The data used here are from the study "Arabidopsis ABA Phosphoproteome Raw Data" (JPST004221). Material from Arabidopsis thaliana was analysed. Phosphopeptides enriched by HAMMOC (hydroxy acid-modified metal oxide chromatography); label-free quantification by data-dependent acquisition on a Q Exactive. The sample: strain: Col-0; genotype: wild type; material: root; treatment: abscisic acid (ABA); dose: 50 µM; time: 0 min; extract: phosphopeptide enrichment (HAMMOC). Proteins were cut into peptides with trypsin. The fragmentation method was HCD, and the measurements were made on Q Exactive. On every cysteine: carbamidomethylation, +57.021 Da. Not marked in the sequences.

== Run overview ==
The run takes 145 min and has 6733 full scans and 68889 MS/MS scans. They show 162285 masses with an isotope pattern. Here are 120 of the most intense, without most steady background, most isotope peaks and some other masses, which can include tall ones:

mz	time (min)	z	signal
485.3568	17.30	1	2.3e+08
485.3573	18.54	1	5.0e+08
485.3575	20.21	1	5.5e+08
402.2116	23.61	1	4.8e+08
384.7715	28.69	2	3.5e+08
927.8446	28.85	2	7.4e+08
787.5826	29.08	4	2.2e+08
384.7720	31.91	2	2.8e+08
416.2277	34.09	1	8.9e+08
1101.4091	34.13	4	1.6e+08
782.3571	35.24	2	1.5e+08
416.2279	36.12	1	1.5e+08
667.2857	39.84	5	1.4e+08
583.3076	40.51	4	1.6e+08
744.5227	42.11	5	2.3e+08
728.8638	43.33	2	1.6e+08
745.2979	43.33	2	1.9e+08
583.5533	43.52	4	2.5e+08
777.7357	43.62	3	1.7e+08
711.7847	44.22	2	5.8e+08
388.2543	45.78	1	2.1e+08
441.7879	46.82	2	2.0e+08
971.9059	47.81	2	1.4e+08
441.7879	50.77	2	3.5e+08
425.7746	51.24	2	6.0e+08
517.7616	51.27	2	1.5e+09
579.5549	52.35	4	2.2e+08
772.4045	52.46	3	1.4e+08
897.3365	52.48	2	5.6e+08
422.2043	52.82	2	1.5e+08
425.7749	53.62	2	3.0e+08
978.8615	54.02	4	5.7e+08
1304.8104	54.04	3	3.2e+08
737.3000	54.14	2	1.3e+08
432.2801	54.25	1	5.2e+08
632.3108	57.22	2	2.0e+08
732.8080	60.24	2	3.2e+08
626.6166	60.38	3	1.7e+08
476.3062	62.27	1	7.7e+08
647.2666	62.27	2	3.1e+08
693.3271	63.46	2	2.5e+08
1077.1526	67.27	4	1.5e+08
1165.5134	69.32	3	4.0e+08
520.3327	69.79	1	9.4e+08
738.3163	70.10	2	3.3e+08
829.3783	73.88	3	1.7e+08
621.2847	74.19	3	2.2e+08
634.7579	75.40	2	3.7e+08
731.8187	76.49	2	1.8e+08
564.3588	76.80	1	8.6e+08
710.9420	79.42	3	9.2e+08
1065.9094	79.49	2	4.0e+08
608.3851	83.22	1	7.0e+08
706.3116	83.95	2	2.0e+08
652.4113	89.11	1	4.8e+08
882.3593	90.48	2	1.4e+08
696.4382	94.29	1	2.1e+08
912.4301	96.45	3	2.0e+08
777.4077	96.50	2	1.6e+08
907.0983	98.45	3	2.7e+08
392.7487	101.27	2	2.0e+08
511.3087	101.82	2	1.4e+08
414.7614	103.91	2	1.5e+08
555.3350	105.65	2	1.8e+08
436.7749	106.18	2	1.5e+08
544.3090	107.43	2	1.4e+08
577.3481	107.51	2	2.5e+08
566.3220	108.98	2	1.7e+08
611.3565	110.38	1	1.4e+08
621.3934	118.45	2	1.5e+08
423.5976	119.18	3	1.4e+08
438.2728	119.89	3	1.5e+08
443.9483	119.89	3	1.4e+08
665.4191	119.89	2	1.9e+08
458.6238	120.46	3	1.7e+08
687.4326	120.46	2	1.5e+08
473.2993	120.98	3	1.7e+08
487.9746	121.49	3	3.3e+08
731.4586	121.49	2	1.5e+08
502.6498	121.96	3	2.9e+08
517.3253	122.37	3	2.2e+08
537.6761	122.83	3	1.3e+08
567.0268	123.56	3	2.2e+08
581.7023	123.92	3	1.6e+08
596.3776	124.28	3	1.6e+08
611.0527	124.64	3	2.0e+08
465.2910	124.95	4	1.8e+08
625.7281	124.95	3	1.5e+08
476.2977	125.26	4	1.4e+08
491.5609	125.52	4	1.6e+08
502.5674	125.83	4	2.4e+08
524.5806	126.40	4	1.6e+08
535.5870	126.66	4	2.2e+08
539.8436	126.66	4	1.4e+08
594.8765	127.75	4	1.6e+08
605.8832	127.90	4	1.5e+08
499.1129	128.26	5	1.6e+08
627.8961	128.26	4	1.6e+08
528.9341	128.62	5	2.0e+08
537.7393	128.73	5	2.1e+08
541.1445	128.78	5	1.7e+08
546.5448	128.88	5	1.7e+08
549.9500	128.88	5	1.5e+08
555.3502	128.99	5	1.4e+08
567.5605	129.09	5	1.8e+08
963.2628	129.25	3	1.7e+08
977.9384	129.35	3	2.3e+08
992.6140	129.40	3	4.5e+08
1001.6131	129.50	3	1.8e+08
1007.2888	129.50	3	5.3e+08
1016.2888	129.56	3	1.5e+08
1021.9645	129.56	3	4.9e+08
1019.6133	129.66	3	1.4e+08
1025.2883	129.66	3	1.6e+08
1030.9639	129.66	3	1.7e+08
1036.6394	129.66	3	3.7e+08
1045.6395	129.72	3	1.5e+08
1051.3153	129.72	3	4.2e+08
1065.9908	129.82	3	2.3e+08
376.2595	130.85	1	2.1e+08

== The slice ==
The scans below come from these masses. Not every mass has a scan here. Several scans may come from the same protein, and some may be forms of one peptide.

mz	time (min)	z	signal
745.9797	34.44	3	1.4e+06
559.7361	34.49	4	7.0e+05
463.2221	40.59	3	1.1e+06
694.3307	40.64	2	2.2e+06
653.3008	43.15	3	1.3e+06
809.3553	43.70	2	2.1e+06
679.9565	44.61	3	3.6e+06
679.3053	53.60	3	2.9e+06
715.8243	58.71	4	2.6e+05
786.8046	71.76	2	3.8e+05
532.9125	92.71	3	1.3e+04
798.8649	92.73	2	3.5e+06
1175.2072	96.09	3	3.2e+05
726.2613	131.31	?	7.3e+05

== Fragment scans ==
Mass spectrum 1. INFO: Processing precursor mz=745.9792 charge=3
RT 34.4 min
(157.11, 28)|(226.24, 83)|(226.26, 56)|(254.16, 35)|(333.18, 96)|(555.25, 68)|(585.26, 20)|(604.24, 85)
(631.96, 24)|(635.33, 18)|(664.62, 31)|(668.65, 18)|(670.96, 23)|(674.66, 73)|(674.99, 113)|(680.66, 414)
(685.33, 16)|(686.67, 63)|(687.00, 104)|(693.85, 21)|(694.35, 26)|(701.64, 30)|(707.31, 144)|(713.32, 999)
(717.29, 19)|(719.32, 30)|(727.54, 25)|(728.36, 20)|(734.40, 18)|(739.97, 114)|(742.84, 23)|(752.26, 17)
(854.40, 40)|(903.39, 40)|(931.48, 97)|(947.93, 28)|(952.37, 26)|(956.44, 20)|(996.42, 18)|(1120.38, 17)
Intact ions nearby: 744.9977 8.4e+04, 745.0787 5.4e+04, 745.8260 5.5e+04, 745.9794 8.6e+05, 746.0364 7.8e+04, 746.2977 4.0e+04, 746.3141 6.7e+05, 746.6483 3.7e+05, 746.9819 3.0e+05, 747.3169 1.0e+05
Leading candidate: RPAYFVQS[Phospho]PSRDS[Phospho]HDGEK
Estimated confidence: high
Other contenders: n/a
Protein: hypothetical protein (AT9943_LOCUS21127, A0A7G2FD65)
Matched peaks:
- 254.16: b_2
- 333.18: y_3
- 585.26: y_5
- 604.24: y_10++
- 635.33: b_5
- 685.33: b_11++
- 693.85: b_12-H3PO4++
- 694.35: b_12-H3PO4++ M+1
- 713.32: parent-H3PO4+++
- 734.40: b_6
- 739.97: parent-H2O+++
- 742.84: b_12++
- 752.26: y_6
- 903.39: b_15-H3PO4++
- 931.48: b_8-H3PO4
- 952.37: b_15++
- 996.42: b_17-H3PO4++

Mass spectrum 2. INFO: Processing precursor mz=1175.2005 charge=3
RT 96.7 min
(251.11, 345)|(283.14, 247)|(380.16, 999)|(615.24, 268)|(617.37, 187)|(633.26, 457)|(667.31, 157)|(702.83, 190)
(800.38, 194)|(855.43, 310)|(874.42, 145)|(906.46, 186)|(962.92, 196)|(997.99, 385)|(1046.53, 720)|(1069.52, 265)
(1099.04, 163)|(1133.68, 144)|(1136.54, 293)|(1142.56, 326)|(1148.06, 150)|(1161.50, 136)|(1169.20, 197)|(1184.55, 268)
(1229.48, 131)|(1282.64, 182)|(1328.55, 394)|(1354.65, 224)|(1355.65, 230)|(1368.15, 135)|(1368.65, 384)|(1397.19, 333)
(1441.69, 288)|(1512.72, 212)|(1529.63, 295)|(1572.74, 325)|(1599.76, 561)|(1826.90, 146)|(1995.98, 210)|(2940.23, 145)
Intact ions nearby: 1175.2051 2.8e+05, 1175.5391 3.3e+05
Leading candidate: [Acetyl]-AHEPSS[Phospho]PSSNLVSNPANLSASGLDYSSDLSNKR
Estimated confidence: medium
Other contenders: [Acetyl]-AHEPS[Phospho]SPSSNLVSNPANLSASGLDYSSDLSNKR (very low)
Protein: Uncharacterized protein T6H20.50 (T6H20.50, Q9STG4)
Matched peaks (best match):
- 251.11: b_2
- 283.14: int(NPA)
- 380.16: b_3
- 615.24: b_11++
- 617.37: y_5
- 633.26: b_6-H3PO4
- 800.38: y_15++
- 906.46: y_8
- 962.92: b_18++
- 997.99: y_19++
- 1069.52: y_9
- 1142.56: parent-H3PO4+++
- 1148.06: y_22++
- 1161.50: b_23-H2O++
- 1169.20: parent-H2O+++
- 1184.55: y_10
- 1229.48: b_11
- 1328.55: b_12
- 1354.65: y_12
- 1355.65: y_12 M+1
- 1397.19: y_27++
- 1441.69: y_13
- 1512.72: y_14
- 1529.63: b_14
- 1572.74: y_30++
- 1599.76: y_15
- 1826.90: y_17

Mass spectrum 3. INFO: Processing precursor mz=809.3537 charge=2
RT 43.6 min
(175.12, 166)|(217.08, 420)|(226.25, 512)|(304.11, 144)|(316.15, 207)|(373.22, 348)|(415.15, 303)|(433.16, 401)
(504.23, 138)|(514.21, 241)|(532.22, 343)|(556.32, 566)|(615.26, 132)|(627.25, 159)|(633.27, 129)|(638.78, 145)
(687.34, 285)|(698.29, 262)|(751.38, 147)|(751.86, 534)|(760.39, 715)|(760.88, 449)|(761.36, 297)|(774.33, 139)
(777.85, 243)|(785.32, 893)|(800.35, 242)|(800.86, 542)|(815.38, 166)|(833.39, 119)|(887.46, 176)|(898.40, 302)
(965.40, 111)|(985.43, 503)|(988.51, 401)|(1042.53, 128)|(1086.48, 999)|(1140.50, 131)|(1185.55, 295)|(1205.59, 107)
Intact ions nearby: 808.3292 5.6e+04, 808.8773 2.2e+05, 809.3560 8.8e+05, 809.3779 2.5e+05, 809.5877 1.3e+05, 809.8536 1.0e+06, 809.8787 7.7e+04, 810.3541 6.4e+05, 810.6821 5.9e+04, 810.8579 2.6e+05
Leading candidate: TDSEVTSLSASS[Phospho]PTR
Estimated confidence: fairly high
Other contenders: TDSEVTSLSAS[Phospho]SPTR (very low)
Protein: hypothetical protein (AT9943_LOCUS21127, A0A7G2FD65)
Matched peaks (best match):
- 175.12: y_1
- 217.08: b_2
- 304.11: b_3
- 316.15: int(SEV)
- 373.22: y_3
- 415.15: b_4-H2O
- 433.16: b_4
- 504.23: a_5
- 514.21: b_5-H2O
- 532.22: b_5
- 615.26: b_6-H2O
- 627.25: y_5
- 633.27: b_6
- 687.34: y_7-H3PO4
- 698.29: y_6
- 785.32: y_7
- 800.35: parent-H2O++
- 815.38: b_8-H2O
- 833.39: b_8
- 887.46: y_9-H3PO4
- 898.40: y_8
- 985.43: y_9
- 988.51: y_10-H3PO4
- 1086.48: y_10
- 1185.55: y_11

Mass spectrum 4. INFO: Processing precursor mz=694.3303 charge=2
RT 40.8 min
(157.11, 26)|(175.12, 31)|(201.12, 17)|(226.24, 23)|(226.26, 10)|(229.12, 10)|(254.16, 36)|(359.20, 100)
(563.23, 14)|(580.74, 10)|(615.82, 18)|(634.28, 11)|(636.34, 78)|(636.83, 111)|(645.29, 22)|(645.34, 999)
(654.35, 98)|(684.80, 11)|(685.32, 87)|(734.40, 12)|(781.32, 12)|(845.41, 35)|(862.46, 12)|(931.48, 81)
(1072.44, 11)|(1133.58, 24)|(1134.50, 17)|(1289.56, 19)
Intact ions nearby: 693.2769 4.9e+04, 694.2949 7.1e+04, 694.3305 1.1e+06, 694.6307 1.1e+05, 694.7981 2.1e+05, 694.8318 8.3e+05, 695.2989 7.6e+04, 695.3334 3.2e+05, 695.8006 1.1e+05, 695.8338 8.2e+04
Leading candidate: RPAYFVQS[Phospho]PSR
Estimated confidence: high
Other contenders: n/a
Protein: hypothetical protein (AT9943_LOCUS21127, A0A7G2FD65)
Matched peaks:
- 157.11: y_1-H2O
- 175.12: y_1
- 254.16: b_2
- 359.20: y_3
- 645.34: parent-H3PO4++
- 685.32: parent-H2O++
- 734.40: b_6
- 862.46: b_7
- 931.48: b_8-H3PO4
- 1133.58: y_10-H3PO4
- 1134.50: y_9

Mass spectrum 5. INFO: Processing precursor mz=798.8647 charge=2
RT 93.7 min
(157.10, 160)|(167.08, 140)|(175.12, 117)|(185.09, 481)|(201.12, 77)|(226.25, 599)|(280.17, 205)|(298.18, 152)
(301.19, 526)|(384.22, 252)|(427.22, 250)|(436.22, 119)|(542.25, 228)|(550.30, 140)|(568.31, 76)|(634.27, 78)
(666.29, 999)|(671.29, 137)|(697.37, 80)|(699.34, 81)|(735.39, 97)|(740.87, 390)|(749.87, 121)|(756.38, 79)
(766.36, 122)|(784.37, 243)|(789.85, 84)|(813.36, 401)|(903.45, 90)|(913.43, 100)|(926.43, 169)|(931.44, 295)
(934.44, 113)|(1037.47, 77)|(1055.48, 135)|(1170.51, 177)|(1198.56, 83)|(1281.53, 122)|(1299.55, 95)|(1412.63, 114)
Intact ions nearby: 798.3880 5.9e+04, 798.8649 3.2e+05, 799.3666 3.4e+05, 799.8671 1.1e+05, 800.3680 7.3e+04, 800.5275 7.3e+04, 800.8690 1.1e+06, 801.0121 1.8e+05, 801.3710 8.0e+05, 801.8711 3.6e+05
Leading candidate: PSIEDELFPST[Phospho]PGK
Estimated confidence: fairly high
Other contenders: PSIEDELFPS[Phospho]TPGK (very low)
Protein: UDP-glucuronate 4-epimerase 1 (GAE1, Q9M0B6)
Matched peaks (best match):
- 157.10: a_2
- 167.08: b_2-H2O
- 185.09: b_2
- 201.12: int(SI)
- 280.17: b_3-H2O
- 298.18: b_3
- 301.19: y_3
- 384.22: y_4-H3PO4
- 427.22: b_4
- 542.25: b_5
- 568.31: y_6-H3PO4
- 666.29: y_6
- 671.29: b_6
- 749.87: parent-H3PO4++
- 756.38: a_7
- 766.36: b_7-H2O
- 784.37: b_7
- 789.85: parent-H2O++
- 813.36: y_7
- 903.45: a_8
- 913.43: b_8-H2O
- 926.43: y_8
- 931.44: b_8
- 1037.47: y_9-H2O
- 1055.48: y_9
- 1170.51: y_10
- 1198.56: b_11-H3PO4
- 1281.53: y_11-H2O
- 1299.55: y_11
- 1412.63: y_12

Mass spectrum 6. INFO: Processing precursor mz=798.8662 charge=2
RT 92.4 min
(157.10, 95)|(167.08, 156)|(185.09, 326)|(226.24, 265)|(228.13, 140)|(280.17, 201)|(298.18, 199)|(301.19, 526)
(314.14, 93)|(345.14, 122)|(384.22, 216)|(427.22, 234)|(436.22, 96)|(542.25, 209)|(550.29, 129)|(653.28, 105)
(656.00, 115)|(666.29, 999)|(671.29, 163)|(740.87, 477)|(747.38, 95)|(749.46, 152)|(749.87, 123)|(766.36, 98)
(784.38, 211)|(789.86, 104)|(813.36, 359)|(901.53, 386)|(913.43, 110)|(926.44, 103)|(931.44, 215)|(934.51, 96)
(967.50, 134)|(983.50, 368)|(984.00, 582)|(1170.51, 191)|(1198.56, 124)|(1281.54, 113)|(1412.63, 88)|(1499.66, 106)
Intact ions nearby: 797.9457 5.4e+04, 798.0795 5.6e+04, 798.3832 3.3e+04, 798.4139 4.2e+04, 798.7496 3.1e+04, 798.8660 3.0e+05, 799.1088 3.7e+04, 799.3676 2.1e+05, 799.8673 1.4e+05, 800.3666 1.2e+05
Same precursor as scan 5. Recurring here: that scan's b_7, b_8, y_3, y_6, y_7, y_8, y_10 and y_12.
Leading candidate: PSIEDELFPST[Phospho]PGK
Estimated confidence: fairly high
Other contenders: PSIEDELFPS[Phospho]TPGK (very low)
Protein: UDP-glucuronate 4-epimerase 1 (GAE1, Q9M0B6)
Matched peaks (best match):
- 157.10: a_2
- 167.08: b_2-H2O
- 185.09: b_2
- 280.17: b_3-H2O
- 298.18: b_3
- 301.19: y_3
- 384.22: y_4-H3PO4
- 427.22: b_4
- 542.25: b_5
- 653.28: b_6-H2O
- 666.29: y_6
- 671.29: b_6
- 749.87: parent-H3PO4++
- 766.36: b_7-H2O
- 784.38: b_7
- 789.86: parent-H2O++
- 813.36: y_7
- 913.43: b_8-H2O
- 926.44: y_8
- 931.44: b_8
- 1170.51: y_10
- 1198.56: b_11-H3PO4
- 1281.54: y_11-H2O
- 1412.63: y_12
- 1499.66: y_13

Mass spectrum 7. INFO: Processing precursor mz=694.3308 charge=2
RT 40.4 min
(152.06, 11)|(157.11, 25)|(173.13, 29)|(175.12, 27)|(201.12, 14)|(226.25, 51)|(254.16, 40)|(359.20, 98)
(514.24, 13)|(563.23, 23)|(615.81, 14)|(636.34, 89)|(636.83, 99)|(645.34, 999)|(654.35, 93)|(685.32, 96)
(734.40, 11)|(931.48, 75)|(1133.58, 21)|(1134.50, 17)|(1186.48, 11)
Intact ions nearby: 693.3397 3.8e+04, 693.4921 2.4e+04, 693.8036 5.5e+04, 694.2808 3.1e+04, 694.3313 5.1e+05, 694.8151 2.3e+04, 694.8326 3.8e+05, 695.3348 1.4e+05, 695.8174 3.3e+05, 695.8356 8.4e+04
The same precursor as scan 4 and at about the same time. Shared peaks include that scan's b_2, b_6, y_1, y_3 and y_9.
Leading candidate: RPAYFVQS[Phospho]PSR
Estimated confidence: high
Other contenders: n/a
Protein: hypothetical protein (AT9943_LOCUS21127, A0A7G2FD65)
Matched peaks:
- 157.11: y_1-H2O
- 175.12: y_1
- 254.16: b_2
- 359.20: y_3
- 645.34: parent-H3PO4++
- 685.32: parent-H2O++
- 734.40: b_6
- 931.48: b_8-H3PO4
- 1133.58: y_10-H3PO4
- 1134.50: y_9

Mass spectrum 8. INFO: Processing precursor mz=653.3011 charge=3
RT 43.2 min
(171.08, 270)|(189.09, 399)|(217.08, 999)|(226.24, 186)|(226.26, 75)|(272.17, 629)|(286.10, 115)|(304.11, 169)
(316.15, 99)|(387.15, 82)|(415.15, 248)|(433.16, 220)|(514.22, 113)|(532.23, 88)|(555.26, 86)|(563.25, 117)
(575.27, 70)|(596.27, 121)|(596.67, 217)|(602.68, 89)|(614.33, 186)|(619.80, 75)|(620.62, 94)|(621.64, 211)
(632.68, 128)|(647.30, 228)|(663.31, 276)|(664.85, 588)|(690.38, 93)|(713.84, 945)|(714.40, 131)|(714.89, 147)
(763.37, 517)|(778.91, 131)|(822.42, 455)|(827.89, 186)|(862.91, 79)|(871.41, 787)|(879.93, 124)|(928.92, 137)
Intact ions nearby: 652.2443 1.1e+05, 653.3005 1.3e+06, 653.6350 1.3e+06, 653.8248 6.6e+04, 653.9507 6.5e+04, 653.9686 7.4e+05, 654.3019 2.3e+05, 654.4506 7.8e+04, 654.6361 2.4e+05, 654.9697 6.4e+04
Against scan 3, the neutral mass is about 340.19 Da heavier. Recurring here: that scan's b_2, b_3, b_4 and b_5.
Leading candidate: TDSEVTSLSASSPTRS[Phospho]PR
Estimated confidence: medium
Other contenders: TDSEVTSLSASS[Phospho]PTRSPR (very low)
Protein: hypothetical protein (AT9943_LOCUS21127, A0A7G2FD65)
Matched peaks (best match):
- 189.09: a_2
- 217.08: b_2
- 272.17: y_2
- 286.10: b_3-H2O
- 304.11: b_3
- 316.15: int(SEV)
- 415.15: b_4-H2O
- 433.16: b_4
- 514.22: b_5-H2O
- 532.23: b_5
- 563.25: y_10++
- 614.33: y_12-H3PO4++
- 619.80: y_11++
- 647.30: parent-H2O+++
- 663.31: y_12++
- 664.85: y_13-H3PO4++
- 713.84: y_13++
- 763.37: y_14++
- 778.91: y_15-H3PO4++
- 822.42: y_16-H3PO4++
- 827.89: y_15++
- 871.41: y_16++
- 879.93: y_17-H3PO4++
- 928.92: y_17++

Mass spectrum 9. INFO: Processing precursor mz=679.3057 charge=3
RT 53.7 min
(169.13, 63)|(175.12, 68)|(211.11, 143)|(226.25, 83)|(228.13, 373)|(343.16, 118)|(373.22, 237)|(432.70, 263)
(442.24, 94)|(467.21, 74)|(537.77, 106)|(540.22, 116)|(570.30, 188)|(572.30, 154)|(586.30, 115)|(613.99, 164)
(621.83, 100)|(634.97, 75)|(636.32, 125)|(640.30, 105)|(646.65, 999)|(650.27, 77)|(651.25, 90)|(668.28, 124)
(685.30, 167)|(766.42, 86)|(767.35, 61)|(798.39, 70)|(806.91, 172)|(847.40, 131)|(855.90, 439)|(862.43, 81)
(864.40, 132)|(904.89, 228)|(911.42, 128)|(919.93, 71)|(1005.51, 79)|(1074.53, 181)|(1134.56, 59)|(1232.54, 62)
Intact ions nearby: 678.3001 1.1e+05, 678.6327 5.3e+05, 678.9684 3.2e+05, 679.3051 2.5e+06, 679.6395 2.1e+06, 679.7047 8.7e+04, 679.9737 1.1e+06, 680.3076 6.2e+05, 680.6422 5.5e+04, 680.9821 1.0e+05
Leading candidate: VQDLIHGGGGAS[Phospho]PVQS[Phospho]PTR
Estimated confidence: high
Other contenders: n/a
Protein: O-fucosyltransferase 15 (OFUT15, F4HYR4)
Matched peaks:
- 175.12: y_1
- 211.11: b_2-NH3
- 228.13: b_2
- 343.16: b_3
- 373.22: y_3
- 432.70: y_7++
- 442.24: y_4-H3PO4
- 467.21: y_8-H3PO4++
- 537.77: b_12-H3PO4++
- 540.22: y_4
- 570.30: y_5-H3PO4
- 586.30: b_13-H3PO4++
- 646.65: parent-H3PO4+++
- 650.27: y_5-H2O
- 651.25: y_5-NH3
- 668.28: y_5
- 685.30: y_14-H3PO4++
- 766.42: y_7-H3PO4
- 767.35: y_6
- 798.39: y_16-H3PO4++
- 855.90: y_17-H3PO4++
- 864.40: y_7
- 904.89: y_17++
- 919.93: y_18-H3PO4++
- 1005.51: b_11
- 1074.53: b_12-H3PO4
- 1232.54: y_13-H3PO4

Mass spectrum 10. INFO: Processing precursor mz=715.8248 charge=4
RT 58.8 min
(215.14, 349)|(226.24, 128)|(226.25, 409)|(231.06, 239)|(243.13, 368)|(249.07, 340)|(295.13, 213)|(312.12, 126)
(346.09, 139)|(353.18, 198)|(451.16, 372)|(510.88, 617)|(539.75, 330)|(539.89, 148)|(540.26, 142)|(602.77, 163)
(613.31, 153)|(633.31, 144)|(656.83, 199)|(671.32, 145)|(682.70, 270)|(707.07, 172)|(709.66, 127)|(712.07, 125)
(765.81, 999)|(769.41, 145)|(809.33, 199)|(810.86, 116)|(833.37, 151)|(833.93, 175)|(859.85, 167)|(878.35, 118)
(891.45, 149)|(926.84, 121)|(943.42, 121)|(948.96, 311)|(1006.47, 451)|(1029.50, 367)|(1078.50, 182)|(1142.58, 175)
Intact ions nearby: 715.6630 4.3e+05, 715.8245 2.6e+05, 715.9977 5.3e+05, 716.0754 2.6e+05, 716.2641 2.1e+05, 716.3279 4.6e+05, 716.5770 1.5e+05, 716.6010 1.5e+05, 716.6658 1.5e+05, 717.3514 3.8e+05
Leading candidate: TATSFHSTPVLTSPMGS[Phospho]PPHSHSSSSR
Estimated confidence: fairly high
Other contenders: n/a
Protein: hypothetical protein (AT9943_LOCUS21127, A0A7G2FD65)
Matched peaks:
- 215.14: int(LT)
- 510.88: y_14+++
- 539.75: y_10++
- 539.89: y_15+++
- 602.77: y_12-H3PO4++
- 613.31: b_12-H2O++
- 656.83: b_13-H2O++
- 765.81: y_14++
- 809.33: y_15++
- 810.86: y_16-H3PO4++
- 833.37: b_8
- 859.85: y_16++
- 1029.50: b_10
- 1078.50: y_10
- 1142.58: b_11

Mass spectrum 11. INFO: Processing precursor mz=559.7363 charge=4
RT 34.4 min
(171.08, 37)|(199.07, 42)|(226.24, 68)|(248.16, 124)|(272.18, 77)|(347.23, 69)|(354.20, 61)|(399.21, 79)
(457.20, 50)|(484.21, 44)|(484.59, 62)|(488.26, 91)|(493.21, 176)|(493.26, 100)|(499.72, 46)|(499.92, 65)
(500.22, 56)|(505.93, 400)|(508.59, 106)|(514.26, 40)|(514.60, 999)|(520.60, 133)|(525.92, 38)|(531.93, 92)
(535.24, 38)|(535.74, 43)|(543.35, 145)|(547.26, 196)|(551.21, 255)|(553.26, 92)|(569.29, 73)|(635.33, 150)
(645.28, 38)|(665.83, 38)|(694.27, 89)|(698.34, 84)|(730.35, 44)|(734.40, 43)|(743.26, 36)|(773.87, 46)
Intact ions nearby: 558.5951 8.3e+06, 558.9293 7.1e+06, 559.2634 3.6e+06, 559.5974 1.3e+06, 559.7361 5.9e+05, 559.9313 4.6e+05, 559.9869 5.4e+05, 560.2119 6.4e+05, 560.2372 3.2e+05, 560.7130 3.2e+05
Leading candidate: RPAYFVQS[Phospho]PSRDS[Phospho]HDGEK
Estimated confidence: very low
Other contenders: RPAYFVQS[Phospho]PS[Phospho]RDSHDGEK (very low)
Protein: hypothetical protein (AT9943_LOCUS21127, A0A7G2FD65), if the peptide is right
Matched peaks (best match):
- 488.26: b_4
- 535.24: parent-H3PO4++++
- 635.33: b_5
- 734.40: b_6
- 743.26: y_12-NH3++

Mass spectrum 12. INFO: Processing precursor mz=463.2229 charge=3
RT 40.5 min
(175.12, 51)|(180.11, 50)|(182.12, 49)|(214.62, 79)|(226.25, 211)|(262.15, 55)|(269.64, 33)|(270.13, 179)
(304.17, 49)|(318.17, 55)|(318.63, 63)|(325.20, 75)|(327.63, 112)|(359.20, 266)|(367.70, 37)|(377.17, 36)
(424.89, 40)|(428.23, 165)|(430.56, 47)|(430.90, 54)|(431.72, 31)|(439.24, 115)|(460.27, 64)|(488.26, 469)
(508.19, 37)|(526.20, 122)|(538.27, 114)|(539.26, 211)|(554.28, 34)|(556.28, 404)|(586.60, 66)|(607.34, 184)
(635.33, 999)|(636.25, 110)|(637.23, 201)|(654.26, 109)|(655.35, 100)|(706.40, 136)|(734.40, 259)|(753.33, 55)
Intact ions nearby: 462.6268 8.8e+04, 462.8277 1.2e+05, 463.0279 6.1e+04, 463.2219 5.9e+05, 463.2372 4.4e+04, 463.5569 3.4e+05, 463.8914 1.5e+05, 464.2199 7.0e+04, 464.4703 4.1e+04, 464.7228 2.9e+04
The same neutral mass as scan 7, at another charge and at about the same time. The peaks in common include scan 7's b_6, y_1 and y_3.
Leading candidate: RPAYFVQS[Phospho]PSR
Estimated confidence: high
Other contenders: n/a
Protein: hypothetical protein (AT9943_LOCUS21127, A0A7G2FD65)
Matched peaks:
- 175.12: y_1
- 180.11: y_3++
- 214.62: y_4-H3PO4++
- 262.15: y_2
- 318.17: b_5++
- 318.63: y_5-H2O++
- 325.20: b_3
- 327.63: y_5++
- 359.20: y_3
- 367.70: b_6++
- 377.17: y_6++
- 428.23: y_4-H3PO4
- 430.56: parent-H3PO4+++
- 430.90: parent-H3PO4+++ M+1
- 460.27: a_4
- 488.26: b_4
- 508.19: y_4-H2O
- 526.20: y_4
- 556.28: y_5-H3PO4
- 607.34: a_5
- 635.33: b_5
- 636.25: y_5-H2O
- 637.23: y_5-NH3
- 654.26: y_5
- 655.35: y_6-H3PO4
- 706.40: a_6
- 734.40: b_6
- 753.33: y_6

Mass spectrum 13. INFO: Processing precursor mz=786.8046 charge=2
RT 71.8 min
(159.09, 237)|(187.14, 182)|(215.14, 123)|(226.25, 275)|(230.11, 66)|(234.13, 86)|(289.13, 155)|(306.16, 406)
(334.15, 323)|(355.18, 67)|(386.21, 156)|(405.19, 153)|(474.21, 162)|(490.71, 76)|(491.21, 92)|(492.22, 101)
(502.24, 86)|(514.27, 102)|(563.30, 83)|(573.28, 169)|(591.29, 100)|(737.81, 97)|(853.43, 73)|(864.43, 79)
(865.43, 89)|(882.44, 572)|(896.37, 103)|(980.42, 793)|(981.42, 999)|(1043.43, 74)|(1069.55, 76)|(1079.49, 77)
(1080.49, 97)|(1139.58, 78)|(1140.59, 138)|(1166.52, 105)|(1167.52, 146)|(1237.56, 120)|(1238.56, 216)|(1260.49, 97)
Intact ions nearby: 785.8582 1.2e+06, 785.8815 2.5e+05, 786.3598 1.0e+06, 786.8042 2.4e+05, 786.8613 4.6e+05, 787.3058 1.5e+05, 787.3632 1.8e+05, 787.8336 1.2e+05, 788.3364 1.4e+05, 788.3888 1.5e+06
Leading candidate: TIGCFGCFGS[Phospho]SGSR
Estimated confidence: very low
Other contenders: TIGCFGCFGSSGS[Phospho]R (very low); TIGCFGCFGSS[Phospho]GSR (very low)
Protein: Serine/threonine-protein kinase GRIK2 (GRIK2, Q5HZ38), if the peptide is right
Matched peaks (best match):
- 187.14: a_2
- 215.14: b_2
- 737.81: parent-H3PO4++
- 896.37: y_9-H3PO4
- 1043.43: y_10-H3PO4
- 1260.49: y_12-H3PO4

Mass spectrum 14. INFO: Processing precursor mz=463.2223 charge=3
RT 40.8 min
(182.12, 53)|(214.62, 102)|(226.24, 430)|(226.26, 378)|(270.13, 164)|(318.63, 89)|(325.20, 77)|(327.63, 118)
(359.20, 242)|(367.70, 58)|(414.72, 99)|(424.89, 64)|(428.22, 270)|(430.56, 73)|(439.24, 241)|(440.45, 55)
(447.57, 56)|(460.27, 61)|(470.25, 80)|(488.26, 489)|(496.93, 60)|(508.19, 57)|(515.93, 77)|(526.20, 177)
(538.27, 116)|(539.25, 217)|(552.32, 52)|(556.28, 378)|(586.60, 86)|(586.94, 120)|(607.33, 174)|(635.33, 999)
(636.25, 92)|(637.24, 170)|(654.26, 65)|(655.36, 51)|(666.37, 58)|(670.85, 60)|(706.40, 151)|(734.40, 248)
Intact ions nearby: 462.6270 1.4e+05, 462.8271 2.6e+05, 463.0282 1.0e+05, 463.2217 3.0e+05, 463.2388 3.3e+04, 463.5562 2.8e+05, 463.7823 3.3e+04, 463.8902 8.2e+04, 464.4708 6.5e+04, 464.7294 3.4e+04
Same precursor as scan 12 and at about the same time. Recurring here: scan 12's b_4, b_5, b_6, b_6++, y_3, y_4, y_5 and y_5++.
Leading candidate: RPAYFVQS[Phospho]PSR
Estimated confidence: fairly high
Other contenders: RPAYFVQSPS[Phospho]R (very low)
Protein: hypothetical protein (AT9943_LOCUS21127, A0A7G2FD65)
Matched peaks (best match):
- 214.62: y_4-H3PO4++
- 318.63: y_5-H2O++
- 325.20: b_3
- 327.63: y_5++
- 359.20: y_3
- 367.70: b_6++
- 428.22: y_4-H3PO4
- 430.56: parent-H3PO4+++
- 460.27: a_4
- 470.25: b_4-H2O
- 488.26: b_4
- 508.19: y_4-H2O
- 526.20: y_4
- 556.28: y_5-H3PO4
- 607.33: a_5
- 635.33: b_5
- 636.25: y_5-H2O
- 637.24: y_5-NH3
- 654.26: y_5
- 655.36: y_6-H3PO4
- 706.40: a_6
- 734.40: b_6

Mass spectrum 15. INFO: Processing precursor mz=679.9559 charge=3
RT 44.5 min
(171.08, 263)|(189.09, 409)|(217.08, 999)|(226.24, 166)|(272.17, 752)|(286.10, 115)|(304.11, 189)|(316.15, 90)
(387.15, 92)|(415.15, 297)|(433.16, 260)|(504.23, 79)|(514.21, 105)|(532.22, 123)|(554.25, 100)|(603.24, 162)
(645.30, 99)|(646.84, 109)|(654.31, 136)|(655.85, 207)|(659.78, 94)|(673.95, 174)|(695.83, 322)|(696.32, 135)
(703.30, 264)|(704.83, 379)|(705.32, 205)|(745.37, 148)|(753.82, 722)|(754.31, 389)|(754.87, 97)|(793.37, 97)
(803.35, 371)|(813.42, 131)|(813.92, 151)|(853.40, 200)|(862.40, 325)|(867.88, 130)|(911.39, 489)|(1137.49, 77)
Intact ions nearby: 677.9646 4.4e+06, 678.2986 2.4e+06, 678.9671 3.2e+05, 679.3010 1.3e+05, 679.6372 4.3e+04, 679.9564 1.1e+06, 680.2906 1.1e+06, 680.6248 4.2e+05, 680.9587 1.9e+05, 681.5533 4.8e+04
Relative to scan 3, this peptide measures about 420.15 Da heavier. Shared peaks include scan 3's b_2, b_3, b_4 and b_5. Moved by the same mass: scan 3's y_3 to 793.37 (y_6 here).
Leading candidate: TDSEVTSLS[Phospho]ASSPTRS[Phospho]PR
Estimated confidence: low
Other contenders: TDSEVTSLSAS[Phospho]SPTRS[Phospho]PR (very low); TDSEVTSLSASS[Phospho]PTRS[Phospho]PR (very low)
Protein: hypothetical protein (AT9943_LOCUS21127, A0A7G2FD65)
Matched peaks (best match):
- 189.09: a_2
- 217.08: b_2
- 272.17: y_2
- 286.10: b_3-H2O
- 304.11: b_3
- 316.15: int(SEV)
- 415.15: b_4-H2O
- 433.16: b_4
- 504.23: a_5
- 514.21: b_5-H2O
- 532.22: b_5
- 554.25: y_10-H3PO4++
- 603.24: y_10++
- 654.31: y_12-H3PO4++
- 659.78: y_11++
- 673.95: parent-H2O+++
- 696.32: y_5
- 703.30: y_12++
- 704.83: y_13-H3PO4++
- 753.82: y_13++
- 793.37: y_6
- 803.35: y_14++
- 867.88: y_15++
- 911.39: y_16++

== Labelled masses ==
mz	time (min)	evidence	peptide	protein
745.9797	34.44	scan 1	RPAYFVQS[Phospho]PSRDS[Phospho]HDGEK	hypothetical protein (A0A7G2FD65)
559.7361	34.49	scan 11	RPAYFVQS[Phospho]PSRDS[Phospho]HDGEK (only a guess)	hypothetical protein (A0A7G2FD65), if the peptide is right
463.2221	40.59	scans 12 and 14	RPAYFVQS[Phospho]PSR	hypothetical protein (A0A7G2FD65)
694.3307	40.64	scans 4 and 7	RPAYFVQS[Phospho]PSR	hypothetical protein (A0A7G2FD65)
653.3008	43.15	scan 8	TDSEVTSLSASSPTRS[Phospho]PR (site uncertain)	hypothetical protein (A0A7G2FD65)
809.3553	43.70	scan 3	TDSEVTSLSASS[Phospho]PTR (site uncertain)	hypothetical protein (A0A7G2FD65)
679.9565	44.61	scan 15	TDSEVTSLS[Phospho]ASSPTRS[Phospho]PR (site uncertain)	hypothetical protein (A0A7G2FD65)
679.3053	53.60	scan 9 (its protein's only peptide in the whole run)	VQDLIHGGGGAS[Phospho]PVQS[Phospho]PTR	OFUT15 (rests on one peptide)
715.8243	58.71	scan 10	TATSFHSTPVLTSPMGS[Phospho]PPHSHSSSSR	hypothetical protein (A0A7G2FD65)
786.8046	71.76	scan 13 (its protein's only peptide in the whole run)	TIGCFGCFGS[Phospho]SGSR (only a guess)	GRIK2, if the peptide is right (rests on one peptide)
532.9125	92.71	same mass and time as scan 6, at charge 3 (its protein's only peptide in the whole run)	PSIEDELFPST[Phospho]PGK (site uncertain)	GAE1 (rests on one peptide)
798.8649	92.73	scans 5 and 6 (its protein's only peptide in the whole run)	PSIEDELFPST[Phospho]PGK (site uncertain)	GAE1 (rests on one peptide)
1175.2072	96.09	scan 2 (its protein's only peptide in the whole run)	[Acetyl]-AHEPSS[Phospho]PSSNLVSNPANLSASGLDYSSDLSNKR (site uncertain)	T6H20.50 (rests on one peptide)
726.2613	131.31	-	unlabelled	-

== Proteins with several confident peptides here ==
- Scans 1, 3, 4, 7, 8, 10, 12, 14 and 15: 5 peptides of hypothetical protein (AT9943_LOCUS21127, A0A7G2FD65). These scans cover residues 5-67 of its 390 residues. Scan 11 may belong here too.